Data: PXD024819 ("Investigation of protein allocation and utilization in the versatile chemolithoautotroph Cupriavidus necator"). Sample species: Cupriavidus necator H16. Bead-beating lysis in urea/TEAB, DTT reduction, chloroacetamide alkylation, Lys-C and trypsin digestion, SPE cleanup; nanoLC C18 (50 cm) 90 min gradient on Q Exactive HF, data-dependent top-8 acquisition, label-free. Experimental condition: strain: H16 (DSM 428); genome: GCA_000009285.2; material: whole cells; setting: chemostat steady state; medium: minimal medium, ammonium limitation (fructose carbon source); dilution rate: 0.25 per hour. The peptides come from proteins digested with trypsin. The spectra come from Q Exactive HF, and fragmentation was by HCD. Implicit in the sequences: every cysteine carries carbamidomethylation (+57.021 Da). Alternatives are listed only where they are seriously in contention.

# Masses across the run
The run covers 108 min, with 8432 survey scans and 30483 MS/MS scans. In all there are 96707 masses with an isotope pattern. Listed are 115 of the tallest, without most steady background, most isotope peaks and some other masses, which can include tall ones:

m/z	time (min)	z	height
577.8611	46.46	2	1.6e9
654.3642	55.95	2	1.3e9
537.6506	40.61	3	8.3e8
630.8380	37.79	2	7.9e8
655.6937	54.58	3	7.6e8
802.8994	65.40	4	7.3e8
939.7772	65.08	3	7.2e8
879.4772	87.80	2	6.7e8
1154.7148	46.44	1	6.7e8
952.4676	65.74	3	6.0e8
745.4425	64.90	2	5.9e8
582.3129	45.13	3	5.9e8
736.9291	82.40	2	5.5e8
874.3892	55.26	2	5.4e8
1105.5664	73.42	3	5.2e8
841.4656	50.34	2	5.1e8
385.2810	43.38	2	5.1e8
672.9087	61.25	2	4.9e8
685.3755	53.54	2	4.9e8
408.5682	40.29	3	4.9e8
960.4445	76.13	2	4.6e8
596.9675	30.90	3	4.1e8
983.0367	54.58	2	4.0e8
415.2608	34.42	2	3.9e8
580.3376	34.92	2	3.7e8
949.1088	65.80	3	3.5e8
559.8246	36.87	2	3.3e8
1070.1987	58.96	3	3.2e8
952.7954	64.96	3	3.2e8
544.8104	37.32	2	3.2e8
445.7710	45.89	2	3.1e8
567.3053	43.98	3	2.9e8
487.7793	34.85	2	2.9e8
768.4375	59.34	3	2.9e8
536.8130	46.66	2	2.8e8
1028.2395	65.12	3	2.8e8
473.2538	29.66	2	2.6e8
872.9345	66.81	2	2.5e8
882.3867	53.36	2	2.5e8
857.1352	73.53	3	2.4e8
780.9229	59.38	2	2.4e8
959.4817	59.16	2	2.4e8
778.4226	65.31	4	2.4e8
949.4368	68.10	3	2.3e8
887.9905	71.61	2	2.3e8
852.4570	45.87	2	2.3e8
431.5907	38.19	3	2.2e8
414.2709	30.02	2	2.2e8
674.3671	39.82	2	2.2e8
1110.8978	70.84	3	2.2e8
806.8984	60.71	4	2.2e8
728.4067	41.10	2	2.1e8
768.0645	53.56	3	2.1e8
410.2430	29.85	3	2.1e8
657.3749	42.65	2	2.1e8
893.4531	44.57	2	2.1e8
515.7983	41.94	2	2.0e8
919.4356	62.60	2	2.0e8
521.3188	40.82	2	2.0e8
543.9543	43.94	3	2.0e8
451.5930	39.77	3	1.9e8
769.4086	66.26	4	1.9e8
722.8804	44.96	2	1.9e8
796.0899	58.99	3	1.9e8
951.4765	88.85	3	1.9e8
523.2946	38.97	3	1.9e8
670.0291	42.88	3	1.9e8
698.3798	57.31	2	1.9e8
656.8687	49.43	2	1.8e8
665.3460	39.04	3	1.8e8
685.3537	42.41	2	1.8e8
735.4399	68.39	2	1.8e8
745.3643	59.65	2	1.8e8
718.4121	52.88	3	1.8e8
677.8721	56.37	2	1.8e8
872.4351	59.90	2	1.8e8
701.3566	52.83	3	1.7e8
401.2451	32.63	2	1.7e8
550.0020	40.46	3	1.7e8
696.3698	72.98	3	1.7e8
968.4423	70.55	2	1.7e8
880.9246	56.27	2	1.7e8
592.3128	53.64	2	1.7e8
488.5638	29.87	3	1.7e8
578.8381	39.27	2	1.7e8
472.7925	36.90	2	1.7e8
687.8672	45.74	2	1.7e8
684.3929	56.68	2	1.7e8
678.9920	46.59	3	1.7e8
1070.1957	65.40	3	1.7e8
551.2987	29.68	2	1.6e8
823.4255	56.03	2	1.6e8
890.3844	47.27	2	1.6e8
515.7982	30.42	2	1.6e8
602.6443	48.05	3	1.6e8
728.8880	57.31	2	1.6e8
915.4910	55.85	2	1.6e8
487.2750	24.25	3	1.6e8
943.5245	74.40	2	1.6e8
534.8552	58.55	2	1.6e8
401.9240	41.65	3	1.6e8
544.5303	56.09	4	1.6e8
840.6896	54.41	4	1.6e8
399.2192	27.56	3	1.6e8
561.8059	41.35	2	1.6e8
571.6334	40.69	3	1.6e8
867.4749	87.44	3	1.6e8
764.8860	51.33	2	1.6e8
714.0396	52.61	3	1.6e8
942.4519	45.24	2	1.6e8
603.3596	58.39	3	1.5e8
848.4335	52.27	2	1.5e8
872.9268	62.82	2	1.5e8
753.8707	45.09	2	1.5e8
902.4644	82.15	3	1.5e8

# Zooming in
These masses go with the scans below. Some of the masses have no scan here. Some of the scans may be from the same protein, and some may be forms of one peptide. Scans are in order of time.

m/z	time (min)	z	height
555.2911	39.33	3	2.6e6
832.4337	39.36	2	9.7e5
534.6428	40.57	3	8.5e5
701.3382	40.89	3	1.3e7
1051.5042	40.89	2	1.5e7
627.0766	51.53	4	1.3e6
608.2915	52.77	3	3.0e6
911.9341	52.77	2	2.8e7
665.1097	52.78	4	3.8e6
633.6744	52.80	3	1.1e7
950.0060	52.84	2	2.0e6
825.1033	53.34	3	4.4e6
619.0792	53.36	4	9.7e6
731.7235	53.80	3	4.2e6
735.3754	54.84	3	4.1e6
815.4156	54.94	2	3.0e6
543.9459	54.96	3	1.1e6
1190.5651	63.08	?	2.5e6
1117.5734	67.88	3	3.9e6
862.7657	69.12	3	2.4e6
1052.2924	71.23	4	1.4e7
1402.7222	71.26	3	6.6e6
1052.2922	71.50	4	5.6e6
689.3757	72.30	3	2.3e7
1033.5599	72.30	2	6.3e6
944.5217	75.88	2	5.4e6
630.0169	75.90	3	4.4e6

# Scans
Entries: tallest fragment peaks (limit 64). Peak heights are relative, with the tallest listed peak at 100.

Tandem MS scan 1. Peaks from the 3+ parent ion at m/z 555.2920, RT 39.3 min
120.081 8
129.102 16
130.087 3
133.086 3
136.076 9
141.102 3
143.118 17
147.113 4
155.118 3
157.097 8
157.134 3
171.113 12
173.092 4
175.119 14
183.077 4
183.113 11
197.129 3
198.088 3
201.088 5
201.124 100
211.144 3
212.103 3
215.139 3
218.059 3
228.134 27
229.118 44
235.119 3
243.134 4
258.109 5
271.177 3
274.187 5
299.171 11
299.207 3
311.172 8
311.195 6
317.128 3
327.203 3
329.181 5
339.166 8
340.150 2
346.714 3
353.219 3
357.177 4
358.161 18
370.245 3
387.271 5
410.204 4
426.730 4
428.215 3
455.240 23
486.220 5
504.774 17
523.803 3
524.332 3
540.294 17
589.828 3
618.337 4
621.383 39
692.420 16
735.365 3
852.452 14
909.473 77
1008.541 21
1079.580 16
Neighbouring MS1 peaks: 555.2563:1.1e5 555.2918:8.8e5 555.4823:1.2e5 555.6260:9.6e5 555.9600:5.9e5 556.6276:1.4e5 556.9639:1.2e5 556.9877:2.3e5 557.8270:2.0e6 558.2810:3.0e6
Candidates, best first:
1. DLEAGVAVGCAPHLVR (prob. 99%)
Assigned peaks: y1 at 175.119, y2 at 274.187, y3 at 387.271, y4 at 524.332, y5 at 621.383, y5^2 at 311.195, y6 at 692.420, y6^2 at 346.714, y7 at 852.452, y7^2 at 426.730, y8 at 909.473, y8^2 at 455.240, y9 at 1008.541, y9^2 at 504.774, y10 at 1079.580, y10^2 at 540.294, y11^2 at 589.828, y12^2 at 618.337, b2 at 229.118, b3 at 358.161, b5 at 486.220, y3-17 at 370.245, b3-18 at 340.150, a2 at 201.124, int GV-28 at 129.102, int VA-28 at 143.118, int GV at 157.097, int VA at 171.113, int EA-28 at 173.092, int EA-18 at 183.077, int EA at 201.088, int LE-28 at 215.139, int GC at 218.059, int AGV at 228.134, int PH at 235.119, int LE at 243.134, int EAG at 258.109, int AGVA at 299.171, int VGC at 317.128, int GVAV at 327.203, int EAGV at 357.177

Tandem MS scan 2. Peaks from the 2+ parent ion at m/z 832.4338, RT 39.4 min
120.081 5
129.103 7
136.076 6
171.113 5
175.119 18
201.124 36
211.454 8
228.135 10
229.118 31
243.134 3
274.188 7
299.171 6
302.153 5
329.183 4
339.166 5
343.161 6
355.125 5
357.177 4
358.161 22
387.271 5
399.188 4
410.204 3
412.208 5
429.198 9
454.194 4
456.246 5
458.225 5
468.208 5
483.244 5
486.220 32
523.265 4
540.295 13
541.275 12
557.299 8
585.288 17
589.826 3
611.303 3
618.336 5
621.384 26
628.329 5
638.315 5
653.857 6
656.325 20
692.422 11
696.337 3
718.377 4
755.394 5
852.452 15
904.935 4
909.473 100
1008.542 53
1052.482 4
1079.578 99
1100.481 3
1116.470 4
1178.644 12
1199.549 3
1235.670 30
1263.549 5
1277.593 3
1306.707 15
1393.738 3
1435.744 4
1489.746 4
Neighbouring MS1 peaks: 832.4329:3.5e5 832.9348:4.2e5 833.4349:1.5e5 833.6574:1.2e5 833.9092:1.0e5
Same neutral mass as scan 1, in a different charge state and at about the same time. The peaks in common include scan 1's y6, y7, y8, y9, y10, y10^2, y11^2 and y12^2.
Candidates, best first:
1. DLEAGVAVGCAPHLVR (prob. 99%)
Assigned peaks: y1 at 175.119, y2 at 274.188, y3 at 387.271, y5 at 621.384, y6 at 692.422, y7 at 852.452, y8 at 909.473, y9 at 1008.542, y10 at 1079.578, y10^2 at 540.295, y11 at 1178.644, y11^2 at 589.826, y12 at 1235.670, y12^2 at 618.336, y13 at 1306.707, y13^2 at 653.857, y14 at 1435.744, y14^2 at 718.377, b2 at 229.118, b3 at 358.161, b4 at 429.198, b5 at 486.220, b6 at 585.288, b7 at 656.325, b8 at 755.394, b13 at 1277.593, b15 at 1489.746, b5-18 at 468.208, b7-18 at 638.315, a2 at 201.124, a5 at 458.225, a7 at 628.329, int VA at 171.113, int AGV at 228.135, int LE at 243.134, int AGVA at 299.171, int EAGV at 357.177

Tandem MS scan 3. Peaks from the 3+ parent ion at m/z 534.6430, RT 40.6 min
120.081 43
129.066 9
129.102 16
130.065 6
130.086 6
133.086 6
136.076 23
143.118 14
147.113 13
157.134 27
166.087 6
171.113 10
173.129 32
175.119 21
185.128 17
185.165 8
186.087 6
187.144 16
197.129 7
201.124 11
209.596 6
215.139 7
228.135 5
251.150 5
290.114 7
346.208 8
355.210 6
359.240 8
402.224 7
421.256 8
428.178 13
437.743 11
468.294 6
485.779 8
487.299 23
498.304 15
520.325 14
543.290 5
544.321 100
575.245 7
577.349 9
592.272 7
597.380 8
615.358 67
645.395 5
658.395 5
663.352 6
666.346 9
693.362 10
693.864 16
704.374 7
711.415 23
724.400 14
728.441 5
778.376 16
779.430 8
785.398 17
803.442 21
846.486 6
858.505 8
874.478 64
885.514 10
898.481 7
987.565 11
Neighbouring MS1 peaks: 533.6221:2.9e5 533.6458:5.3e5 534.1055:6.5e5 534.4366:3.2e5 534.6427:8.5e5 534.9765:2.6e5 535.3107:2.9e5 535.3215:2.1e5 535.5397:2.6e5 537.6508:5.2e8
Candidates, best first:
1. AVIHVGPEALAGGALAR (prob. 99%)
Assigned peaks: y1 at 175.119, y3 at 359.240, y5 at 487.299, y6 at 544.321, y7 at 615.358, y8 at 728.441, b2 at 171.113, b4 at 421.256, b5 at 520.325, b6 at 577.349, b8 at 803.442, b8^2 at 402.224, b9 at 874.478, b9^2 at 437.743, b10 at 987.565, y8-17 at 711.415, a2 at 143.118, a9 at 846.486, int AG at 129.066, int AL-28 at 157.134, int AL at 185.128, int AGG at 186.087, int IH at 251.150

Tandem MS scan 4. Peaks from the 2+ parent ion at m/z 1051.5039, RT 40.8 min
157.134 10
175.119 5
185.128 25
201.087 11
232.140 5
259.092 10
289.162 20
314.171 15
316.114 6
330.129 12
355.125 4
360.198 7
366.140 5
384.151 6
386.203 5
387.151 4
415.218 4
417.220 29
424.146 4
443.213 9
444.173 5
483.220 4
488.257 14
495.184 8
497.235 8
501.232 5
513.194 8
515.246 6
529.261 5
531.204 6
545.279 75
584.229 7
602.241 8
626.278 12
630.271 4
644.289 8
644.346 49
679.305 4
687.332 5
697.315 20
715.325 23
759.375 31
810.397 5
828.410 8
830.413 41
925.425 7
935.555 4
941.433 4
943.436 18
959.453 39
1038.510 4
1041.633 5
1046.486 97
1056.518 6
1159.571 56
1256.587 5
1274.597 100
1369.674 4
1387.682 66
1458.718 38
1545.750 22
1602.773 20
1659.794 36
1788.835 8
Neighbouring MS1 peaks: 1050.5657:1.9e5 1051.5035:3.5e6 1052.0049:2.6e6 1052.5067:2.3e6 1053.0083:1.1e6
Candidates, best first:
1. IAEEGGSALDLSEADVGAGAGGR (prob. 99%)
Assigned peaks: y1 at 175.119, y2 at 232.140, y3 at 289.162, y4 at 360.198, y5 at 417.220, y6 at 488.257, y7 at 545.279, y8 at 644.346, y9 at 759.375, y10 at 830.413, y11 at 959.453, y12 at 1046.486, y13 at 1159.571, y14 at 1274.597, y15 at 1387.682, y16 at 1458.718, y17 at 1545.750, y18 at 1602.773, y19 at 1659.794, y20 at 1788.835, b2 at 185.128, b3 at 314.171, b4 at 443.213, b7 at 644.289, b8 at 715.325, b9 at 828.410, b10 at 943.436, b11 at 1056.518, y14-18 at 1256.587, y15-18 at 1369.674, b7-18 at 626.278, b8-18 at 697.315, b9-18 at 810.397, b10-18 at 925.425, b11-18 at 1038.510, a2 at 157.134, a4 at 415.218, a8 at 687.332, int AE at 201.087, int EE at 259.092, int EEG at 316.114, int AEE at 330.129, int AEEG at 387.151

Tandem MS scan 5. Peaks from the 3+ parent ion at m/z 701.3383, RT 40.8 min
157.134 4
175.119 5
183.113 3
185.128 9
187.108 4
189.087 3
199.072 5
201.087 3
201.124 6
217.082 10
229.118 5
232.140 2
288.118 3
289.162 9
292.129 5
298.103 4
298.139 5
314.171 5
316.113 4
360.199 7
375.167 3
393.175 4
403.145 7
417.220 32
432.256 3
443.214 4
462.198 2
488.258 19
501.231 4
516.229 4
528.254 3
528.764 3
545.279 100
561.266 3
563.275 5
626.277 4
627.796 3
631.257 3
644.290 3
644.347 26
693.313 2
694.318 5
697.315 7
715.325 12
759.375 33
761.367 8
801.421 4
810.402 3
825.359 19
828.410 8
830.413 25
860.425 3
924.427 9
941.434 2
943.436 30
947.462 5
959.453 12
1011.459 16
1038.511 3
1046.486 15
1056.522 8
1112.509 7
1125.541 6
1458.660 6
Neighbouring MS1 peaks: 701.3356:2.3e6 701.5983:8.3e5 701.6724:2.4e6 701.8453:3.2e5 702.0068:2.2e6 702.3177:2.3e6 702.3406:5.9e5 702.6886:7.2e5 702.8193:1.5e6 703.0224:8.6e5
Same neutral mass as scan 4, in a different charge state and at about the same time. Shared peaks include scan 4's y5, y6, y7, y8, y9, y10, y11 and y12.
Candidates, best first:
1. IAEEGGSALDLSEADVGAGAGGR (prob. 99%)
Assigned peaks: y1 at 175.119, y2 at 232.140, y3 at 289.162, y4 at 360.199, y5 at 417.220, y6 at 488.258, y7 at 545.279, y8 at 644.347, y9 at 759.375, y10 at 830.413, y11 at 959.453, y12 at 1046.486, b2 at 185.128, b3 at 314.171, b4 at 443.214, b7 at 644.290, b8 at 715.325, b9 at 828.410, b10 at 943.436, b11 at 1056.522, b15 at 1458.660, y7-17 at 528.254, b7-18 at 626.277, b8-18 at 697.315, b9-18 at 810.402, b11-18 at 1038.511, b12-18 at 1125.541, a2 at 157.134, int LS-18 at 183.113, int SE-28 at 189.087, int SE-18 at 199.072, int AE at 201.087, int LS at 201.124, int SE at 217.082, int LD at 229.118, int SEA at 288.118, int EEG-18 at 298.103, int EEG at 316.113, int SEAD at 403.145

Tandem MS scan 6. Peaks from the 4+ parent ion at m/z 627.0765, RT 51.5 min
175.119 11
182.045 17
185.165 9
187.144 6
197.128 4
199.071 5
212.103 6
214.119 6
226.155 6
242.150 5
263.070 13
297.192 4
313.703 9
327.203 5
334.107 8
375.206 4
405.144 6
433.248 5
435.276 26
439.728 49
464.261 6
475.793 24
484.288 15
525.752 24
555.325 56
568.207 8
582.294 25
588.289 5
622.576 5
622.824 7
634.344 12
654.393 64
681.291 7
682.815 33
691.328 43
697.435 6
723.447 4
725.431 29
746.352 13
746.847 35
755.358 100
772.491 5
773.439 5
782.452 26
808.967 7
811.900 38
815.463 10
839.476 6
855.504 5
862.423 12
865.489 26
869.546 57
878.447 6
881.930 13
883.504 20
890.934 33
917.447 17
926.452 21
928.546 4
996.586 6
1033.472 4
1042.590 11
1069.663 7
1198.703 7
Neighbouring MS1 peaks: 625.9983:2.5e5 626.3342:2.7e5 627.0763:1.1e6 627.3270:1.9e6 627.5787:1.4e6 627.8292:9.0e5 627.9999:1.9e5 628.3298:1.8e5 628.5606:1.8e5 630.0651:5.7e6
Candidates, best first:
1. IRVDAVAGTLQW[+31.9898]LGDEREFAAR (prob. 90%)
Assigned peaks: y1 at 175.119, y4 at 464.261, y6^2 at 375.206, y7 at 878.447, y7^2 at 439.728, y9^2 at 525.752, y10^2 at 582.294, y11^2 at 691.328, y12^2 at 755.358, y13^2 at 811.900, y14^2 at 862.423, y15^2 at 890.934, y16^2 at 926.452, b4 at 484.288, b5 at 555.325, b6 at 654.393, b7 at 725.431, b8 at 782.452, b9 at 883.504, b10 at 996.586, y9-17 at 1033.472, y11-17^2 at 682.815, y12-18^2 at 746.352, y12-17^2 at 746.847, y15-18^2 at 881.930, y16-18^2 at 917.447, b9-18 at 865.489, b9-18^2 at 433.248, a7 at 697.435, a9 at 855.504, prec-18^4 at 622.576, prec-17^4 at 622.824, int LQ at 242.150

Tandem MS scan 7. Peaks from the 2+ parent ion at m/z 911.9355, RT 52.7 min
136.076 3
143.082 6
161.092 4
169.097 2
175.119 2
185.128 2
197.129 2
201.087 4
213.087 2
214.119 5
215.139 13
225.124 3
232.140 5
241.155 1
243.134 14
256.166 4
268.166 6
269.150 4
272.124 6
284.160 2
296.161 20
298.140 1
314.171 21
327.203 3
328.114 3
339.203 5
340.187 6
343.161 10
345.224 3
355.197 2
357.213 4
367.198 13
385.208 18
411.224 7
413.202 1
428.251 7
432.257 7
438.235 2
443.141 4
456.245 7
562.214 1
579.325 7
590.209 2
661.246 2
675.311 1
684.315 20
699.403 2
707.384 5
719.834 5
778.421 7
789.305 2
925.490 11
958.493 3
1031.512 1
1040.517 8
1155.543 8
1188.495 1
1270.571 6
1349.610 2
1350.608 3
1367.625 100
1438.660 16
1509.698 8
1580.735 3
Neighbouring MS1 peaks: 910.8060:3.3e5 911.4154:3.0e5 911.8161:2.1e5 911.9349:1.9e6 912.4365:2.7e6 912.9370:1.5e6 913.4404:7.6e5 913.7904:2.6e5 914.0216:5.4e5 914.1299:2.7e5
Candidates, best first:
1. ELAAAPDDDFAQFSLGR (prob. 99%)
Assigned peaks: y1 at 175.119, y2 at 232.140, y3 at 345.224, y4 at 432.257, y5 at 579.325, y6 at 707.384, y7 at 778.421, y8 at 925.490, y9 at 1040.517, y10 at 1155.543, y11 at 1270.571, y12 at 1367.625, y12^2 at 684.315, y13 at 1438.660, y13^2 at 719.834, y14 at 1509.698, y15 at 1580.735, b2 at 243.134, b3 at 314.171, b4 at 385.208, b5 at 456.245, y12-18 at 1349.610, y12-17 at 1350.608, y12-18^2 at 675.311, b2-18 at 225.124, b3-18 at 296.161, b4-18 at 367.198, b5-18 at 438.235, a2 at 215.139, a4 at 357.213, a5 at 428.251, int AA at 143.082, int AP at 169.097, int LA at 185.128, int PD at 213.087, int AAA at 214.119, int LAA at 256.166, int LAAA at 327.203, int PDD at 328.114, int PDDD at 443.141, int PDDDF at 590.209, int PDDDFA at 661.246

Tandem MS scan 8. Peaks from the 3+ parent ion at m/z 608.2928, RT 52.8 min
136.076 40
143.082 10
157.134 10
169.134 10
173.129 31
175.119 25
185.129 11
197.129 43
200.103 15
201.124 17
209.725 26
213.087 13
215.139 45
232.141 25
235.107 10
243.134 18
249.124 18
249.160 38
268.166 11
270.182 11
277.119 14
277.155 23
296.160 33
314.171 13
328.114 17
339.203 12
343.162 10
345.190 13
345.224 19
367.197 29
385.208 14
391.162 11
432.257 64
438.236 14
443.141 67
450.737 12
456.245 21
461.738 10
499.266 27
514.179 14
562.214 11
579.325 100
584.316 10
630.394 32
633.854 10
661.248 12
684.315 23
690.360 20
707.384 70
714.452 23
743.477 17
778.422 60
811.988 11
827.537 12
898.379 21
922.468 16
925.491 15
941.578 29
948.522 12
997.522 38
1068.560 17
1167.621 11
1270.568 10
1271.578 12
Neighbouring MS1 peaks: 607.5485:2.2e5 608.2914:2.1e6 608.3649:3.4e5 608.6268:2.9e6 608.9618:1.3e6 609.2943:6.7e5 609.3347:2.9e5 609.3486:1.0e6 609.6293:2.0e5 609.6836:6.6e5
The same neutral mass as scan 7, in a different charge state and at about the same time. Recurring here: that scan's y3, y4, y5, y6, y7, y8, y11 and y12^2.
Candidates, best first:
1. ELAAAPDDDFAQFSLGR (prob. 99%)
Assigned peaks: y1 at 175.119, y2 at 232.141, y3 at 345.224, y4 at 432.257, y5 at 579.325, y6 at 707.384, y7 at 778.422, y8 at 925.491, y11 at 1270.568, y12^2 at 684.315, b2 at 243.134, b3 at 314.171, b4 at 385.208, b5 at 456.245, b9 at 898.379, y6-17 at 690.360, y6-18^2 at 345.190, b3-18 at 296.160, b4-18 at 367.197, b5-18 at 438.236, a2 at 215.139, int AA at 143.082, int LA-28 at 157.134, int SL-28 at 173.129, int LA at 185.129, int AQ at 200.103, int SL at 201.124, int PD at 213.087, int FS at 235.107, int PDD at 328.114, int PDDD at 443.141, int PDDDFA at 661.248, y11 13C at 1271.578

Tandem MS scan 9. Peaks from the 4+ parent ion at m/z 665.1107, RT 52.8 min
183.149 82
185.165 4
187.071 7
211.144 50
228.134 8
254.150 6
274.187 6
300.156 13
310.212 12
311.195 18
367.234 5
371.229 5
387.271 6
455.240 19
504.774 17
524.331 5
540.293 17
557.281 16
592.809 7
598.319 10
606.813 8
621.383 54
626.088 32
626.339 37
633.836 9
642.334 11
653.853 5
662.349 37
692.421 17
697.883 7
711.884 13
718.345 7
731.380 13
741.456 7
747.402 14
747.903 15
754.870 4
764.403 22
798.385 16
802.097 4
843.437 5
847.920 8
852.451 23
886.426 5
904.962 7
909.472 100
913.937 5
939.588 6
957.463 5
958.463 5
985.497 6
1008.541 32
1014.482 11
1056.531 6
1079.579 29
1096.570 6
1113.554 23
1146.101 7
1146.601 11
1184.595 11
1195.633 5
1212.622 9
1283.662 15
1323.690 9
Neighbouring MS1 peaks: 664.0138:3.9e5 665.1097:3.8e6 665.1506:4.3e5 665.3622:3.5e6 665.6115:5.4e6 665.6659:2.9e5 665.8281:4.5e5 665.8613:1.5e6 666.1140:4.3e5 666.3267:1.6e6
Relative to scan 1, the neutral mass is about 993.56 Da heavier. Shared peaks include that scan's y6, y7, y8, y8^2, y9, y9^2, y10 and y10^2.
Candidates, best first:
1. GVPIVGDSLRDLEAGVAVGCAPHLVR (prob. 99%)
Assigned peaks: y2 at 274.187, y3 at 387.271, y4 at 524.331, y5 at 621.383, y5^2 at 311.195, y6 at 692.421, y7 at 852.451, y8 at 909.472, y8^2 at 455.240, y9 at 1008.541, y9^2 at 504.774, y10 at 1079.579, y10^2 at 540.293, y13^2 at 653.853, y21^2 at 1096.570, y21^3 at 731.380, y22^2 at 1146.101, y22^3 at 764.403, y23^3 at 802.097, y24^4 at 626.088, b3 at 254.150, b4 at 367.234, b14^2 at 711.884, int PI-28 at 183.149, int PI at 211.144, int AGV at 228.134, int VPI at 310.212, y24^4 13C at 626.339, y22^2 13C at 1146.601

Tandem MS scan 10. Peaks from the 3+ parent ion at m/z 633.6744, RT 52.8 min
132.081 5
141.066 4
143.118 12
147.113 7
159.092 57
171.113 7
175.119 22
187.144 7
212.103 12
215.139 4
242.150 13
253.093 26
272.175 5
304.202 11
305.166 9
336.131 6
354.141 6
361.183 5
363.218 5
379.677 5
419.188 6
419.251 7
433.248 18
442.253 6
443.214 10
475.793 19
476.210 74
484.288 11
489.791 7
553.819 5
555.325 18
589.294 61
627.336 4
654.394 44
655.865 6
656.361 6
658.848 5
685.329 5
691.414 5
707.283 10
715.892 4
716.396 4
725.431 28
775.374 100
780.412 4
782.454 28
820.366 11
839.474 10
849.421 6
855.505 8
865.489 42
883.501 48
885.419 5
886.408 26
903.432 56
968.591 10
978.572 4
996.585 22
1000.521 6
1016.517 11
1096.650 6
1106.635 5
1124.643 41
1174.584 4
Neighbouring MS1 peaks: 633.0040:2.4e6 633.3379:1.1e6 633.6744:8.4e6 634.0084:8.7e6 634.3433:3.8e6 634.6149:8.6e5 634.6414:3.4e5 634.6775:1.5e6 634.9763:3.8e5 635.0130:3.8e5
Compared with scan 6, the neutral mass is about 606.28 Da lighter. The peaks in common include scan 6's b4, b5, b6, b7, b8, b9, b10 and y1.
Candidates, best first:
1. IRVDAVAGTLQWLGDER (prob. 99%)
Assigned peaks: y1 at 175.119, y3 at 419.188, y4 at 476.210, y5 at 589.294, y6 at 775.374, y7 at 903.432, y8 at 1016.517, y10 at 1174.584, b4 at 484.288, b5 at 555.325, b6 at 654.394, b7 at 725.431, b7^2 at 363.218, b8 at 782.454, b9 at 883.501, b9^2 at 442.253, b10 at 996.585, b11 at 1124.643, b12^2 at 655.865, y6-17^2 at 379.677, y7-18 at 885.419, y7-17 at 886.408, y7-18^2 at 443.214, b9-18 at 865.489, b9-18^2 at 433.248, b10-18 at 978.572, b10-18^2 at 489.791, b11-18 at 1106.635, b11-18^2 at 553.819, a9 at 855.505, a10 at 968.591, a11 at 1096.650, int AV-28 at 143.118, int AV at 171.113, int TL-28 at 187.144, int TL at 215.139, int LQ at 242.150, immonium W at 159.092, b12^2 13C at 656.361
Another precursor seems to contribute: DHTLFALVDGHVQFAVK (3+, m/z 633.00): y1 at 147.113, b2 at 253.093, b3 at 354.141, b6 at 685.329, y6 at 691.414, y9 at 1000.521

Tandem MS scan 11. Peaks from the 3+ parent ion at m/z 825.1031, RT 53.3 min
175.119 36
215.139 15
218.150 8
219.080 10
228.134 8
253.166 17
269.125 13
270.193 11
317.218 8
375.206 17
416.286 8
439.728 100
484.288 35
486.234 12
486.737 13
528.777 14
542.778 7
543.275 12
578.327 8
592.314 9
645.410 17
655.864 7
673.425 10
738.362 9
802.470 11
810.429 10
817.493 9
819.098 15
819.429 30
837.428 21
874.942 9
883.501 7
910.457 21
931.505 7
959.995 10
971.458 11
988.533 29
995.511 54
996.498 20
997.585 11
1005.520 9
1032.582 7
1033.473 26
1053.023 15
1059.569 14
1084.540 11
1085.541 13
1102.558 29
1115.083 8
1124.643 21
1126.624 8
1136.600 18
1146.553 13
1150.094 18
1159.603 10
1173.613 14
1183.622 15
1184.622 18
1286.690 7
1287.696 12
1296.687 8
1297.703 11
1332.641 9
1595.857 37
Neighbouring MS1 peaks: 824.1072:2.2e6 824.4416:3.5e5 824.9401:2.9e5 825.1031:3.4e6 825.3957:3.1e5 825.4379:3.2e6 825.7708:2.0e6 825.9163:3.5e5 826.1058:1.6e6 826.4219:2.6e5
Against scan 6, the neutral mass is about 31.99 Da lighter. Shared peaks include scan 6's b4, b9, y1, y6^2 and y7^2. Shifted by that mass, divided by the ion's charge: that scan's y15^2 to 874.942, y16^2 to 910.457.
Candidates, best first:
1. IRVDAVAGTLQWLGDEREFAAR (prob. 99%)
Assigned peaks: y1 at 175.119, y6^2 at 375.206, y7^2 at 439.728, y15^2 at 874.942, y16^2 at 910.457, y17^2 at 959.995, y18^2 at 995.511, y19^2 at 1053.023, y20^2 at 1102.558, b2 at 270.193, b4 at 484.288, b9 at 883.501, b11 at 1124.643, b12^2 at 655.864, b15 at 1595.857, b18^2 at 1005.520, b21^2 at 1150.094, y9-17 at 1033.473, y10-17 at 1146.553, y11-17 at 1332.641, y14-18^2 at 837.428, b2-17 at 253.166, prec-18^3 at 819.098, prec-17^3 at 819.429, int TL at 215.139, int VAG at 228.134
Another precursor seems to contribute: AM[+15.9949]EEPLRQIVLNAGEEASVVVAK (3+, m/z 823.77): y2 at 218.150, b2 at 219.080, y3 at 317.218, y4 at 416.286, y7 at 673.425, y8 at 802.470, y9 at 931.505, b8 at 971.458, y10 at 988.533, y11 at 1059.569, b9 at 1084.540, y12 at 1173.613, b10 at 1183.622, y13 at 1286.690

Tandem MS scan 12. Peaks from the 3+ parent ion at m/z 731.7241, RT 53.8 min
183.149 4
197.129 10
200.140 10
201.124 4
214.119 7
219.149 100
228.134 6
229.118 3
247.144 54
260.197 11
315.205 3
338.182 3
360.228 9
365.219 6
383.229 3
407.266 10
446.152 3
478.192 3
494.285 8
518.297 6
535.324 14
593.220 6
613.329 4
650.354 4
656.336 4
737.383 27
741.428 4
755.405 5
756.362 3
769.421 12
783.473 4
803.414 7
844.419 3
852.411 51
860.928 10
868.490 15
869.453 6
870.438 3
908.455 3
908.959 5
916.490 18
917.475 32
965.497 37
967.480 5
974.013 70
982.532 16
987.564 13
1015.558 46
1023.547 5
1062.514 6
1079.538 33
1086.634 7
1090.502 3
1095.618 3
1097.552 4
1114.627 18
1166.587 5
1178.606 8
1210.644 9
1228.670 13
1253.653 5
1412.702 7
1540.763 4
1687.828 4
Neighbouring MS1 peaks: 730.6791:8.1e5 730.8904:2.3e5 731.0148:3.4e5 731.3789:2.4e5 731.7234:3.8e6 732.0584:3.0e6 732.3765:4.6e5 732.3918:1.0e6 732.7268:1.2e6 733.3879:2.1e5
Candidates, best first:
1. FVILDRDGVVNLDSDQFIK (prob. 99%)
Assigned peaks: y2 at 260.197, y3 at 407.266, y4 at 535.324, y5 at 650.354, y6 at 737.383, y7 at 852.411, y8 at 965.497, y9 at 1079.538, y10 at 1178.606, y14^2 at 803.414, y15^2 at 860.928, y16^2 at 917.475, y17^2 at 974.013, y18^2 at 1023.547, b2 at 247.144, b3 at 360.228, b8 at 916.490, b9 at 1015.558, b10 at 1114.627, b11 at 1228.670, b17^2 at 967.480, y4-17 at 518.297, y9-17 at 1062.514, y16-17^2 at 908.959, a2 at 219.149, a9 at 987.564, a10 at 1086.634, int NL-28 at 200.140, int LD-28 at 201.124, int VN at 214.119, int NL at 228.134, int LD at 229.118, int DSDQ at 446.152, int SDQF at 478.192

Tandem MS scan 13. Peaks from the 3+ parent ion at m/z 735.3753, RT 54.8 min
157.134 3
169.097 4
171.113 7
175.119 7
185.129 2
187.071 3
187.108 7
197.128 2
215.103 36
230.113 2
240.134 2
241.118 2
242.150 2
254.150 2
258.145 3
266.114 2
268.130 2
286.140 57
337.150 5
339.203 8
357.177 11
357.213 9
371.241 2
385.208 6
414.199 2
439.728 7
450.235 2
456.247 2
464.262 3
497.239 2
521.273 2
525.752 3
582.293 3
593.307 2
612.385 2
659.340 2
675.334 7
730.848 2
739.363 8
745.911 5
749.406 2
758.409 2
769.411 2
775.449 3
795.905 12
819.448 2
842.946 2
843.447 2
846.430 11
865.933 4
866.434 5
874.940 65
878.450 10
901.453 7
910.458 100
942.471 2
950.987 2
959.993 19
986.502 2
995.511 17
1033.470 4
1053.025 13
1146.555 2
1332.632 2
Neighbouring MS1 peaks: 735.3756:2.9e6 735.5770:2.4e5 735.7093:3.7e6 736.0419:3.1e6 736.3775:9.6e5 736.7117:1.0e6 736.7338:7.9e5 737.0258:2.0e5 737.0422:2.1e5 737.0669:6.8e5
Against scan 11, this peptide measures about 269.18 Da lighter. The peaks in common include that scan's y1, y7^2, y15^2, y16^2, y17^2, y18^2 and y19^2. Moved by the same mass: scan 11's b4 to 215.103 (b2 here).
Candidates, best first:
1. VDAVAGTLQWLGDEREFAAR (prob. 99%)
Assigned peaks: y1 at 175.119, y4 at 464.262, y5 at 593.307, y6 at 749.406, y7 at 878.450, y7^2 at 439.728, y8^2 at 497.239, y9^2 at 525.752, y10^2 at 582.293, y11^2 at 675.334, y12^2 at 739.363, y13^2 at 795.905, y14^2 at 846.430, y15^2 at 874.940, y16^2 at 910.458, y17^2 at 959.993, y18^2 at 995.511, y19^2 at 1053.025, b2 at 215.103, b3 at 286.140, b4 at 385.208, b5 at 456.247, y9-17 at 1033.470, y10-17 at 1146.555, y11-17 at 1332.632, y12-17^2 at 730.848, y15-18^2 at 865.933, y15-17^2 at 866.434, y16-18^2 at 901.453, y17-18^2 at 950.987, y18-18^2 at 986.502, b3-18 at 268.130, a2 at 187.108, a3 at 258.145, a4 at 357.213, int AV at 171.113, int DA at 187.071, int AGT at 230.113, int LQ at 242.150, int DAVA at 357.177

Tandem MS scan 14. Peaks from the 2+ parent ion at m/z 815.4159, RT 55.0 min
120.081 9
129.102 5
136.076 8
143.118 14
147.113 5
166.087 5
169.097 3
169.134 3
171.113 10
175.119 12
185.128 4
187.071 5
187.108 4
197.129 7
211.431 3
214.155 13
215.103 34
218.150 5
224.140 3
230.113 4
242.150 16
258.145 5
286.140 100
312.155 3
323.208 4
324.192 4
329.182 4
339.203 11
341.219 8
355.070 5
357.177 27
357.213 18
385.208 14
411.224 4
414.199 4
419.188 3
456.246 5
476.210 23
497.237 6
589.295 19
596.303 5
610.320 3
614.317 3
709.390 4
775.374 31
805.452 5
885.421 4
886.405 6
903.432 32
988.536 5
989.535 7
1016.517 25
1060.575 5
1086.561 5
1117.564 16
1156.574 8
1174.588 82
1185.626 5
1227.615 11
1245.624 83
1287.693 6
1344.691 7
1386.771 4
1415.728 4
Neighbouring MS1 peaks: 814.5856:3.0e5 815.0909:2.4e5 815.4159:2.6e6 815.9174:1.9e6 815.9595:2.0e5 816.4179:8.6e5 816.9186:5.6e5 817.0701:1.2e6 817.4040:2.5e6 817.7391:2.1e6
Against scan 10, the neutral mass is about 269.18 Da lighter. Shared peaks include scan 10's y1, y3, y4, y5, y6, y7, y8 and y10. Shifted by that mass: that scan's b4 to 215.103 (b2 here), b5 to 286.140 (b3 here), b6 to 385.208 (b4 here), b7 to 456.246 (b5 here), b9 to 614.317 (b7 here).
Candidates, best first:
1. VDAVAGTLQWLGDER (prob. 99%)
Assigned peaks: y1 at 175.119, y3 at 419.188, y4 at 476.210, y5 at 589.295, y6 at 775.374, y7 at 903.432, y8 at 1016.517, y9 at 1117.564, y10 at 1174.588, y11 at 1245.624, y12 at 1344.691, y13 at 1415.728, b2 at 215.103, b3 at 286.140, b4 at 385.208, b5 at 456.246, b7 at 614.317, y7-18 at 885.421, y7-17 at 886.405, y10-18 at 1156.574, y11-18 at 1227.615, b7-18 at 596.303, b8-18 at 709.390, a2 at 187.108, a3 at 258.145, a4 at 357.213, int AV-28 at 143.118, int AV at 171.113, int DA at 187.071, int LQ-28 at 214.155, int AGT at 230.113, int LQ at 242.150, int VAGT at 329.182, int DAVA at 357.177

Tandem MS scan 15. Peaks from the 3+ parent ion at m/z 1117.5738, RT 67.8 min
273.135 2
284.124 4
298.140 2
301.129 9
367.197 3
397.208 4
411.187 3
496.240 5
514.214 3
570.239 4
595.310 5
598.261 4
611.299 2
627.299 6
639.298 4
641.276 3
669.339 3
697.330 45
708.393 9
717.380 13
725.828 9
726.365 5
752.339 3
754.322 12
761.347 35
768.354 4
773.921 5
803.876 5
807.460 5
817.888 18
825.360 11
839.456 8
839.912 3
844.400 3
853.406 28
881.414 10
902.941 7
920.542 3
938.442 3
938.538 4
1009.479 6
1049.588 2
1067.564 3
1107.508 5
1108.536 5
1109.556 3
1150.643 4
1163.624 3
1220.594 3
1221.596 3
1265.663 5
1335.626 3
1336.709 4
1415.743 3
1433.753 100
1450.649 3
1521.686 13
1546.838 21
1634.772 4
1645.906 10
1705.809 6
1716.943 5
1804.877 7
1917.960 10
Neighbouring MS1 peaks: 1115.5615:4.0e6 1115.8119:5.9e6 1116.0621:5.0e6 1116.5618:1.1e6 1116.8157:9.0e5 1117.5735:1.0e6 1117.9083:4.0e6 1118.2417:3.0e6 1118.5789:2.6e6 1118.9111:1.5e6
Candidates, best first:
1. HYPEAVPSPELDDALAVLPADTELVLVEGYK (prob. 99%)
Assigned peaks: y3 at 367.197, y4 at 496.240, y5 at 595.310, y6 at 708.393, y7 at 807.460, y8 at 920.542, y9 at 1049.588, y10 at 1150.643, y11 at 1265.663, y12 at 1336.709, y13 at 1433.753, y13^2 at 717.380, y14 at 1546.838, y14^2 at 773.921, y15 at 1645.906, y16 at 1716.943, b2 at 301.129, b5 at 598.261, b6 at 697.330, b8 at 881.414, b10 at 1107.508, b11 at 1220.594, b12 at 1335.626, b13 at 1450.649, b13^2 at 725.828, b14 at 1521.686, b14^2 at 761.347, b15 at 1634.772, b15^2 at 817.888, b16 at 1705.809, b16^2 at 853.406, b17 at 1804.877, b17^2 at 902.941, b18 at 1917.960, y13-18 at 1415.743, b14-18^2 at 752.339, b16-18^2 at 844.400, a2 at 273.135, a6 at 669.339, int PAD at 284.124, int PEA at 298.140, int PEAV at 397.208, int PSPE at 411.187, int PADTE at 514.214, int PELDD at 570.239, int PADTEL at 627.299, int PSPELD at 639.298, int PELDDA at 641.276, b11 13C at 1221.596

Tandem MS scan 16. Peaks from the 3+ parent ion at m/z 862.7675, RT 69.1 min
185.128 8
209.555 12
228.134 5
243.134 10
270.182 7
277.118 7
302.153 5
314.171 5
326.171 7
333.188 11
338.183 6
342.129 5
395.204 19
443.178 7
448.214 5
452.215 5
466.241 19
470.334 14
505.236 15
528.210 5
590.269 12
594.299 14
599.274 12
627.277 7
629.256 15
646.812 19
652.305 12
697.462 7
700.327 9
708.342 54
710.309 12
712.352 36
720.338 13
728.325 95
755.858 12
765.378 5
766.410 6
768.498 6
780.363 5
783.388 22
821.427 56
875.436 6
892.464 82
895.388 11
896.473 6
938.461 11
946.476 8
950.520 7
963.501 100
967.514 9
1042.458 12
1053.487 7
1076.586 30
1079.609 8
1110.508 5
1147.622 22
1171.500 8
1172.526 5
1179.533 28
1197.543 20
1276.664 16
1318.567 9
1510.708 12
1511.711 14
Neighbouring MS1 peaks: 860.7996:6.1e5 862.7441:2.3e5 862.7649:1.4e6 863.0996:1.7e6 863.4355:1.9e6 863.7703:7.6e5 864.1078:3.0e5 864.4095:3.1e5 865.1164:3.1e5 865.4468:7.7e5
Candidates, best first:
1. TPDEWVPIDGSLEAIAALNQAGYR (prob. 98%)
Assigned peaks: y2 at 338.183, y3 at 395.204, y4 at 466.241, y5 at 594.299, y6 at 708.342, y7 at 821.427, y8 at 892.464, y9 at 963.501, y10 at 1076.586, y11 at 1147.622, y12 at 1276.664, b4 at 443.178, b5 at 629.256, b6 at 728.325, b8 at 938.461, b9 at 1053.487, b10 at 1110.508, b11 at 1197.543, b14 at 1510.708, y8-17 at 875.436, y9-17 at 946.476, b6-18 at 710.309, b11-18 at 1179.533, a6 at 700.327, int AI at 185.128, int LN at 228.134, int LE at 243.134, int LEA at 314.171, int PID at 326.171, int PDE at 342.129, int PDEW at 528.210, int PDEWV at 627.277, b14 13C at 1511.711

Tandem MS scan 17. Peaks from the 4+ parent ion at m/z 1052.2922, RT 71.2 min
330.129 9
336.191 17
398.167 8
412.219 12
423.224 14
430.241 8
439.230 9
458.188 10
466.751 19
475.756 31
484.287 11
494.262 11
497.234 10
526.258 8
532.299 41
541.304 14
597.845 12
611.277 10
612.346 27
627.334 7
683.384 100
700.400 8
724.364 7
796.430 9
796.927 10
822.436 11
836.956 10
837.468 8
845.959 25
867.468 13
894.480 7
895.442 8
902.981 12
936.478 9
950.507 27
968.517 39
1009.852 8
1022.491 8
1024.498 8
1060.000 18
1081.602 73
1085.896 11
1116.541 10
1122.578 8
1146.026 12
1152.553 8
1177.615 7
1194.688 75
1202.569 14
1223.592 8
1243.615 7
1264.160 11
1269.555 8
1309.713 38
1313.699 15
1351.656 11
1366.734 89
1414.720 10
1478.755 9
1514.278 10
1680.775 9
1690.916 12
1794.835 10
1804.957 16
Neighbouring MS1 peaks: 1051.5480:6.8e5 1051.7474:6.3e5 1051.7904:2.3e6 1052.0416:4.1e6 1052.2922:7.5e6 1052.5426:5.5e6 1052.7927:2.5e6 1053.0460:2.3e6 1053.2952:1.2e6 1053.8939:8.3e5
Candidates, best first:
1. RVEVQAPSTLLN[+0.9840]GPQVNPEGKPDVVSDQAQVDDLLASLGF at M+2 (prob. 90%)
Assigned peaks: y3 at 336.191, y4 at 423.224, y5 at 494.262, y11 at 1177.615, b4 at 484.287, b5 at 612.346, b6 at 683.384, b8 at 867.468, b9 at 968.517, b10 at 1081.602, b10^2 at 541.304, b11 at 1194.688, b11^2 at 597.845, b12 at 1309.713, b13 at 1366.734, b15^2 at 796.430, b16 at 1690.916, b16^2 at 845.959, b17 at 1804.957, b17^2 at 902.981, b24^2 at 1264.160, b25^2 at 1313.699, b27^2 at 1414.720, b28^2 at 1478.755, b29^2 at 1514.278, b29^3 at 1009.852, b9-18 at 950.507, b9-18^2 at 475.756, b10-18^2 at 532.299, b16-18^2 at 836.956, int VDD at 330.129, int N[+0.9840]GPQ at 398.167, int PEGK at 412.219, int PQVN at 439.230, int QVDD at 458.188, int PSTLLN[+0.9840] at 627.334, b15^2 13C at 796.927

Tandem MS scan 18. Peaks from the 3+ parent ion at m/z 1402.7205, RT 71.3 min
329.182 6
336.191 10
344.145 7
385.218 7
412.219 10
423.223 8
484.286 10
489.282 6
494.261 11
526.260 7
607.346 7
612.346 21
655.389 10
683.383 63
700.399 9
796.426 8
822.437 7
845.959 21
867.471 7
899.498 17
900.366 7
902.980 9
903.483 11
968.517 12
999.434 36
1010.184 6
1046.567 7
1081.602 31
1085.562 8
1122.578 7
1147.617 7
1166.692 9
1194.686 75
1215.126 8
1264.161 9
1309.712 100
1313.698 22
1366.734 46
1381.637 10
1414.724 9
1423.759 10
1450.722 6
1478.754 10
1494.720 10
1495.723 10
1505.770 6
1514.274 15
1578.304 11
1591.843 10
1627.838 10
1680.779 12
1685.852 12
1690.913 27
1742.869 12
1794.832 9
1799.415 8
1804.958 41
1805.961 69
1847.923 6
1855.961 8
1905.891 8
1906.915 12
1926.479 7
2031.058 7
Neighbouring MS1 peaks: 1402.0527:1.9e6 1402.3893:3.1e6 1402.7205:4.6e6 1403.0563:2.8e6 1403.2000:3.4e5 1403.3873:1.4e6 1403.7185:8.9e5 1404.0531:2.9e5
Candidates, best first:
1. RVEVQAPSTLLN[+0.9840]GPQVNPEGKPDVVSDQAQVDDLLASLGF at M+2 (prob. 90%)
Assigned peaks: y3 at 336.191, y4 at 423.223, y5 at 494.261, y6 at 607.346, b3 at 385.218, b4 at 484.286, b5 at 612.346, b6 at 683.383, b8 at 867.471, b9 at 968.517, b10 at 1081.602, b11 at 1194.686, b12 at 1309.712, b13 at 1366.734, b15 at 1591.843, b15^2 at 796.426, b16 at 1690.913, b16^2 at 845.959, b17 at 1804.958, b17^2 at 902.980, b19 at 2031.058, b24^2 at 1264.161, b25^2 at 1313.698, b27^2 at 1414.724, b28^2 at 1478.754, b29^2 at 1514.274, b30^2 at 1578.304, b31^2 at 1627.838, b33^2 at 1742.869, b34^2 at 1799.415, b35^2 at 1855.961, b29-17^2 at 1505.770, b37-17^2 at 1926.479, a6 at 655.389, a11 at 1166.692, int ASLG at 329.182, int DDL at 344.145, int PEGK at 412.219, b17^2 13C at 903.483, b17 13C at 1805.961

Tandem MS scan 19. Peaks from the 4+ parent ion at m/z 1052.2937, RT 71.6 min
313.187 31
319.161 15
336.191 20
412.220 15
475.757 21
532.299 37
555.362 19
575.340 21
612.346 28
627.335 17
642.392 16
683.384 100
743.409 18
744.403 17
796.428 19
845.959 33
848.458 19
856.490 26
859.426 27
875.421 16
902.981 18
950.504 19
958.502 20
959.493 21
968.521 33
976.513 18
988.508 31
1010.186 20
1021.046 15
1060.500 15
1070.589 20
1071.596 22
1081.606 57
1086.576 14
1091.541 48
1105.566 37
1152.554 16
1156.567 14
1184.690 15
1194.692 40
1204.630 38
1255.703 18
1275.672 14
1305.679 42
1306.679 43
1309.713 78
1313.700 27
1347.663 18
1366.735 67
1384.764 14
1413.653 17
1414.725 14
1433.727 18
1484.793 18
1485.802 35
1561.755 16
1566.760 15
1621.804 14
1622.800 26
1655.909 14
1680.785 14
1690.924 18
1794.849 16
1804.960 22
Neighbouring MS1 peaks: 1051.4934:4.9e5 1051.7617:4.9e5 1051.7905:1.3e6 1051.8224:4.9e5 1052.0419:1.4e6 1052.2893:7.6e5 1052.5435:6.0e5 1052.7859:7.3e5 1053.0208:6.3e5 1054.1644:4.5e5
Candidates, best first:
1. RVEVQAPSTLLN[+0.9840]GPQVNPEGKPDVVSDQAQVDDLLASLGF at M+2 (prob. 90%)
Assigned peaks: y3 at 336.191, b5 at 612.346, b6 at 683.384, b9 at 968.521, b10 at 1081.606, b11 at 1194.692, b12 at 1309.713, b13 at 1366.735, b15^2 at 796.428, b16 at 1690.924, b16^2 at 845.959, b17 at 1804.960, b17^2 at 902.981, b25^2 at 1313.700, b27^2 at 1414.725, y15-17 at 1561.755, b9-18 at 950.504, b9-18^2 at 475.757, b10-18^2 at 532.299, int PEGK at 412.220, int PSTLLN[+0.9840] at 627.335

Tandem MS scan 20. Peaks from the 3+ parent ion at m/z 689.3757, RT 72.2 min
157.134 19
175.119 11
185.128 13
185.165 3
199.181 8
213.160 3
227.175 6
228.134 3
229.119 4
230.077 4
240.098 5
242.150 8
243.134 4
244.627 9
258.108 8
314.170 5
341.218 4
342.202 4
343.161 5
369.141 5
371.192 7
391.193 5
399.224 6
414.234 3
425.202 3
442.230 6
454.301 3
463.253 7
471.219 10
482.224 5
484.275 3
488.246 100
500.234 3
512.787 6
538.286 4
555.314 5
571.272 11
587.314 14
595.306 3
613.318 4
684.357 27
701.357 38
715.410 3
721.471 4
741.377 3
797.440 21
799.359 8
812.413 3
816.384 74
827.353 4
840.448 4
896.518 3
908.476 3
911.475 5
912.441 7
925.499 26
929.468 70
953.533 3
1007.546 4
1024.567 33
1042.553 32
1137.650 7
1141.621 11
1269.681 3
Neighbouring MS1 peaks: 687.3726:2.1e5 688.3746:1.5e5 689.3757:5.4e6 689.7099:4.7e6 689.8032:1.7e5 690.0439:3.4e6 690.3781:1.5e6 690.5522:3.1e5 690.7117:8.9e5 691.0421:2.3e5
Candidates, best first:
1. ALEQELLQVLIDNVPSER (prob. 99%)
Assigned peaks: y1 at 175.119, y3 at 391.193, y4 at 488.246, y4^2 at 244.627, y5 at 587.314, y6 at 701.357, y7 at 816.384, y8 at 929.468, y9 at 1042.553, y10 at 1141.621, y11 at 1269.681, b2 at 185.128, b3 at 314.170, b4 at 442.230, b5 at 571.272, b6 at 684.357, b7 at 797.440, b8 at 925.499, b9 at 1024.567, b10 at 1137.650, y4-17 at 471.219, y7-17 at 799.359, y8-17 at 912.441, b4-17 at 425.202, b8-17 at 908.476, b9-17 at 1007.546, a2 at 157.134, a4 at 414.234, int VL-28 at 185.165, int LL-28 at 199.181, int VL at 213.160, int LL at 227.175, int QV at 228.134, int ID at 229.119, int DN at 230.077, int EQ-18 at 240.098, int LQ at 242.150, int LE at 243.134, int EQ at 258.108, int LQV at 341.218, int LID at 342.202, int IDN at 343.161, int LEQ at 371.192, int LLQV at 454.301, int QELL at 484.275, int LEQE at 500.234

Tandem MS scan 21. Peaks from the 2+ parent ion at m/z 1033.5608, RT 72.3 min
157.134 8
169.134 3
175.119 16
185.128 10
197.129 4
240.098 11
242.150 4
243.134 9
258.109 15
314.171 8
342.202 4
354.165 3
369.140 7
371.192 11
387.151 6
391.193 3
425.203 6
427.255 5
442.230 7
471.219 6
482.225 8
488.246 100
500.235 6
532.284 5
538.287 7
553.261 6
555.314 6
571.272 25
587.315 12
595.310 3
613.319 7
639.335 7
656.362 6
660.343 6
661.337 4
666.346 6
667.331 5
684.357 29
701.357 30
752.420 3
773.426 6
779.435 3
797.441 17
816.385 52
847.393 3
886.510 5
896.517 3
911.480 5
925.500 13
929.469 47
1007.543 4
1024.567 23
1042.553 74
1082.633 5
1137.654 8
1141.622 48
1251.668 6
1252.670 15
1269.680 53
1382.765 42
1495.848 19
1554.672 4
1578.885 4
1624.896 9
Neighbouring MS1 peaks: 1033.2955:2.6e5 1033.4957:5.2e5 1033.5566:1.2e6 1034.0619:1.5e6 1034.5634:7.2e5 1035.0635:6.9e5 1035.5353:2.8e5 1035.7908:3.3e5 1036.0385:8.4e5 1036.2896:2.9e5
Same neutral mass as scan 20, in a different charge state and at about the same time. The peaks in common include scan 20's y4, y5, y6, y7, y8, y9, y10 and y11.
Candidates, best first:
1. ALEQELLQVLIDNVPSER (prob. 99%)
Assigned peaks: y1 at 175.119, y3 at 391.193, y4 at 488.246, y5 at 587.315, y6 at 701.357, y7 at 816.385, y8 at 929.469, y9 at 1042.553, y10 at 1141.622, y11 at 1269.680, y12 at 1382.765, y13 at 1495.848, y14 at 1624.896, b2 at 185.128, b3 at 314.171, b4 at 442.230, b5 at 571.272, b6 at 684.357, b7 at 797.441, b8 at 925.500, b9 at 1024.567, b10 at 1137.654, b14 at 1578.885, y4-17 at 471.219, y11-18 at 1251.668, b4-17 at 425.203, b5-18 at 553.261, b6-18 at 666.346, b6-17 at 667.331, b7-18 at 779.435, b9-17 at 1007.543, a2 at 157.134, a6 at 656.362, int VP-28 at 169.134, int VP at 197.129, int EQ-18 at 240.098, int LQ at 242.150, int LE at 243.134, int EQ at 258.109, int LID at 342.202, int EQE-18 at 369.140, int LEQ at 371.192, int EQE at 387.151, int LEQE at 500.235

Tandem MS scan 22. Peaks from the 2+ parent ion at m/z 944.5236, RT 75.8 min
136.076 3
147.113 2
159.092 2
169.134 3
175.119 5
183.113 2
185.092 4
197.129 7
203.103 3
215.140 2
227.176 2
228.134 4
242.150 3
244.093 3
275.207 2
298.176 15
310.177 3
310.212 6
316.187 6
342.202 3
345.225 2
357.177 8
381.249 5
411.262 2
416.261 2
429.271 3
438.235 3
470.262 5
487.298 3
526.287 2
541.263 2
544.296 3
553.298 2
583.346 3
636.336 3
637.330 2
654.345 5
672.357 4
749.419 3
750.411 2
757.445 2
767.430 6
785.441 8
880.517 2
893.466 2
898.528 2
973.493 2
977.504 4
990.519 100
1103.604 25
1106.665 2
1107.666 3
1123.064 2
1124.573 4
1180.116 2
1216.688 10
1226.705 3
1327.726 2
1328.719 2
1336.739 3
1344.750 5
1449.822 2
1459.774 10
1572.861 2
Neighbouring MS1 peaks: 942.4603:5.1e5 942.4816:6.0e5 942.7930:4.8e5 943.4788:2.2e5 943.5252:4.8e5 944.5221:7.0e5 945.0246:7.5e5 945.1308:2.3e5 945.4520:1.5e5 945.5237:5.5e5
Candidates, best first:
1. TTLLDQLIPCFVAAGLR (prob. 99%)
Assigned peaks: y1 at 175.119, y3 at 345.225, y4 at 416.261, y5 at 487.298, y8 at 893.466, y9 at 990.519, y10 at 1103.604, y11 at 1216.688, y12 at 1344.750, y13 at 1459.774, y14 at 1572.861, b2 at 203.103, b3 at 316.187, b4 at 429.271, b5 at 544.296, b6 at 672.357, b7 at 785.441, b8 at 898.528, y9-17 at 973.493, y12-17 at 1327.726, b2-18 at 185.092, b3-18 at 298.176, b4-18 at 411.262, b5-18 at 526.287, b6-18 at 654.345, b7-18 at 767.430, b8-18 at 880.517, a7 at 757.445, int TL-18 at 197.129, int TL at 215.140, int LL at 227.176, int QL at 242.150, int DQ at 244.093, int LLD at 342.202, int LDQ at 357.177, int LLDQ at 470.262, y12-17 13C at 1328.719

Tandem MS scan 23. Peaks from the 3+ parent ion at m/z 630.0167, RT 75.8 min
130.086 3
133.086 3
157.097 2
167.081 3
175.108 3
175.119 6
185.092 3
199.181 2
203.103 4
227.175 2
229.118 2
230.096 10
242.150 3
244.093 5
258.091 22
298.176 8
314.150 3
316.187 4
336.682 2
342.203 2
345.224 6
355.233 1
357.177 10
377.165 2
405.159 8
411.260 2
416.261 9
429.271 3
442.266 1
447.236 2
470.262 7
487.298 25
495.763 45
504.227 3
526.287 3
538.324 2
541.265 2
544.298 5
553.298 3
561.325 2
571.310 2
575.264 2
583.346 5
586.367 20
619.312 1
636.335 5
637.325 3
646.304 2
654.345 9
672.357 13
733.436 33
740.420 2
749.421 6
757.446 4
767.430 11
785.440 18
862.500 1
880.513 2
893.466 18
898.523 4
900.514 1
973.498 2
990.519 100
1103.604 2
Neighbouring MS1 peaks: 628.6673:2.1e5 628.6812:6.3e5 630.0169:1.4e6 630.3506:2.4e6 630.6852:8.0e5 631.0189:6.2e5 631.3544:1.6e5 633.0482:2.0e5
Same neutral mass as scan 22, in a different charge state and at about the same time. Shared peaks include scan 22's b8, y1, y3, y4, y5, y8, y9 and y10.
Candidates, best first:
1. TTLLDQLIPCFVAAGLR (prob. 99%)
Assigned peaks: y1 at 175.119, y3 at 345.224, y4 at 416.261, y5 at 487.298, y6 at 586.367, y7 at 733.436, y8 at 893.466, y8^2 at 447.236, y9 at 990.519, y9^2 at 495.763, y10 at 1103.604, b2 at 203.103, b3 at 316.187, b4 at 429.271, b5 at 544.298, b6 at 672.357, b7 at 785.440, b8 at 898.523, y9-17 at 973.498, b2-18 at 185.092, b3-18 at 298.176, b4-18 at 411.260, b5-18 at 526.287, b6-18 at 654.345, b7-18 at 767.430, b8-18 at 880.513, a2 at 175.108, a7 at 757.446, int LL-28 at 199.181, int LL at 227.175, int LD at 229.118, int PC-28 at 230.096, int QL at 242.150, int DQ at 244.093, int PC at 258.091, int LLD at 342.203, int QLI at 355.233, int LDQ at 357.177, int PCF at 405.159, int LLDQ at 470.262, int PCFV at 504.227, int PCFVA at 575.264, int PCFVAA at 646.304

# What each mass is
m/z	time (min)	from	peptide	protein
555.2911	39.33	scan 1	DLEAGVAVGCAPHLVR	gmhB
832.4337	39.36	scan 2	DLEAGVAVGCAPHLVR	gmhB
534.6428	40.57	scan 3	AVIHVGPEALAGGALAR	edd1
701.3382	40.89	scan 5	IAEEGGSALDLSEADVGAGAGGR	edd1
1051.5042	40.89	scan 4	IAEEGGSALDLSEADVGAGAGGR	edd1
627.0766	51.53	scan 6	IRVDAVAGTLQW[+31.9898]LGDEREFAAR	edd1
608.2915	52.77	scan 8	ELAAAPDDDFAQFSLGR	edd1
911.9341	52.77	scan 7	ELAAAPDDDFAQFSLGR	edd1
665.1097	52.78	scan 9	GVPIVGDSLRDLEAGVAVGCAPHLVR	gmhB
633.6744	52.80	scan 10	IRVDAVAGTLQWLGDER	edd1
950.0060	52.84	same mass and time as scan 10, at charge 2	IRVDAVAGTLQWLGDER	edd1
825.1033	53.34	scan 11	IRVDAVAGTLQWLGDEREFAAR	edd1
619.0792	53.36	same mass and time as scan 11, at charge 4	IRVDAVAGTLQWLGDEREFAAR	edd1
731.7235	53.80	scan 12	FVILDRDGVVNLDSDQFIK	gmhB
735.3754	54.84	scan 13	VDAVAGTLQWLGDEREFAAR	edd1
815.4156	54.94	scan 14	VDAVAGTLQWLGDER	edd1
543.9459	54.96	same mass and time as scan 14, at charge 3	VDAVAGTLQWLGDER	edd1
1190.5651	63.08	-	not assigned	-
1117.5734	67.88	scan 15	HYPEAVPSPELDDALAVLPADTELVLVEGYK	mobB2
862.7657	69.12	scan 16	TPDEWVPIDGSLEAIAALNQAGYR	gmhB
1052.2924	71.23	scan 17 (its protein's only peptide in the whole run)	RVEVQAPSTLLN[+0.9840]GPQVNPEGKPDVVSDQAQVDDLLASLGF at M+2	cheZ1 (rests on one peptide)
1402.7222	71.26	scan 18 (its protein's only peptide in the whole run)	RVEVQAPSTLLN[+0.9840]GPQVNPEGKPDVVSDQAQVDDLLASLGF at M+2	cheZ1 (rests on one peptide)
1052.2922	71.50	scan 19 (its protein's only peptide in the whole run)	RVEVQAPSTLLN[+0.9840]GPQVNPEGKPDVVSDQAQVDDLLASLGF at M+2	cheZ1 (rests on one peptide)
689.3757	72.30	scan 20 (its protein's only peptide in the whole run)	ALEQELLQVLIDNVPSER	cheZ1 (rests on one peptide)
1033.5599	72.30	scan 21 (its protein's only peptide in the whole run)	ALEQELLQVLIDNVPSER	cheZ1 (rests on one peptide)
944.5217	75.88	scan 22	TTLLDQLIPCFVAAGLR	mobB2
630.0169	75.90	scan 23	TTLLDQLIPCFVAAGLR	mobB2

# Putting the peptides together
- Scans 1, 2, 9, 12 and 16: 4 peptides of D,D-heptose 1,7-bisphosphate phosphatase (gmhB, Q0KEA1). These scans cover residues 8-50 and 125-150 of its 195 residues.
- Scans 3, 4, 5, 6, 7, 8, 10, 11, 13 and 14: 7 peptides of Phosphogluconate dehydratase (edd1, Q0KCF2). These scans cover residues 525-541, 548-586 and 598-620 of its 631 residues.
- Scans 15, 22 and 23: 2 peptides of Molybdopterin-guanine dinucleotide biosynthesis protein (mobB2, Q0KEG4). These scans cover residues 15-31 and 75-105 of its 171 residues.
- Scans 17, 18, 19, 20 and 21: 2 peptides of Protein phosphatase CheZ (cheZ1, Q0K4M8). These scans cover residues 154-211 of its 211 residues.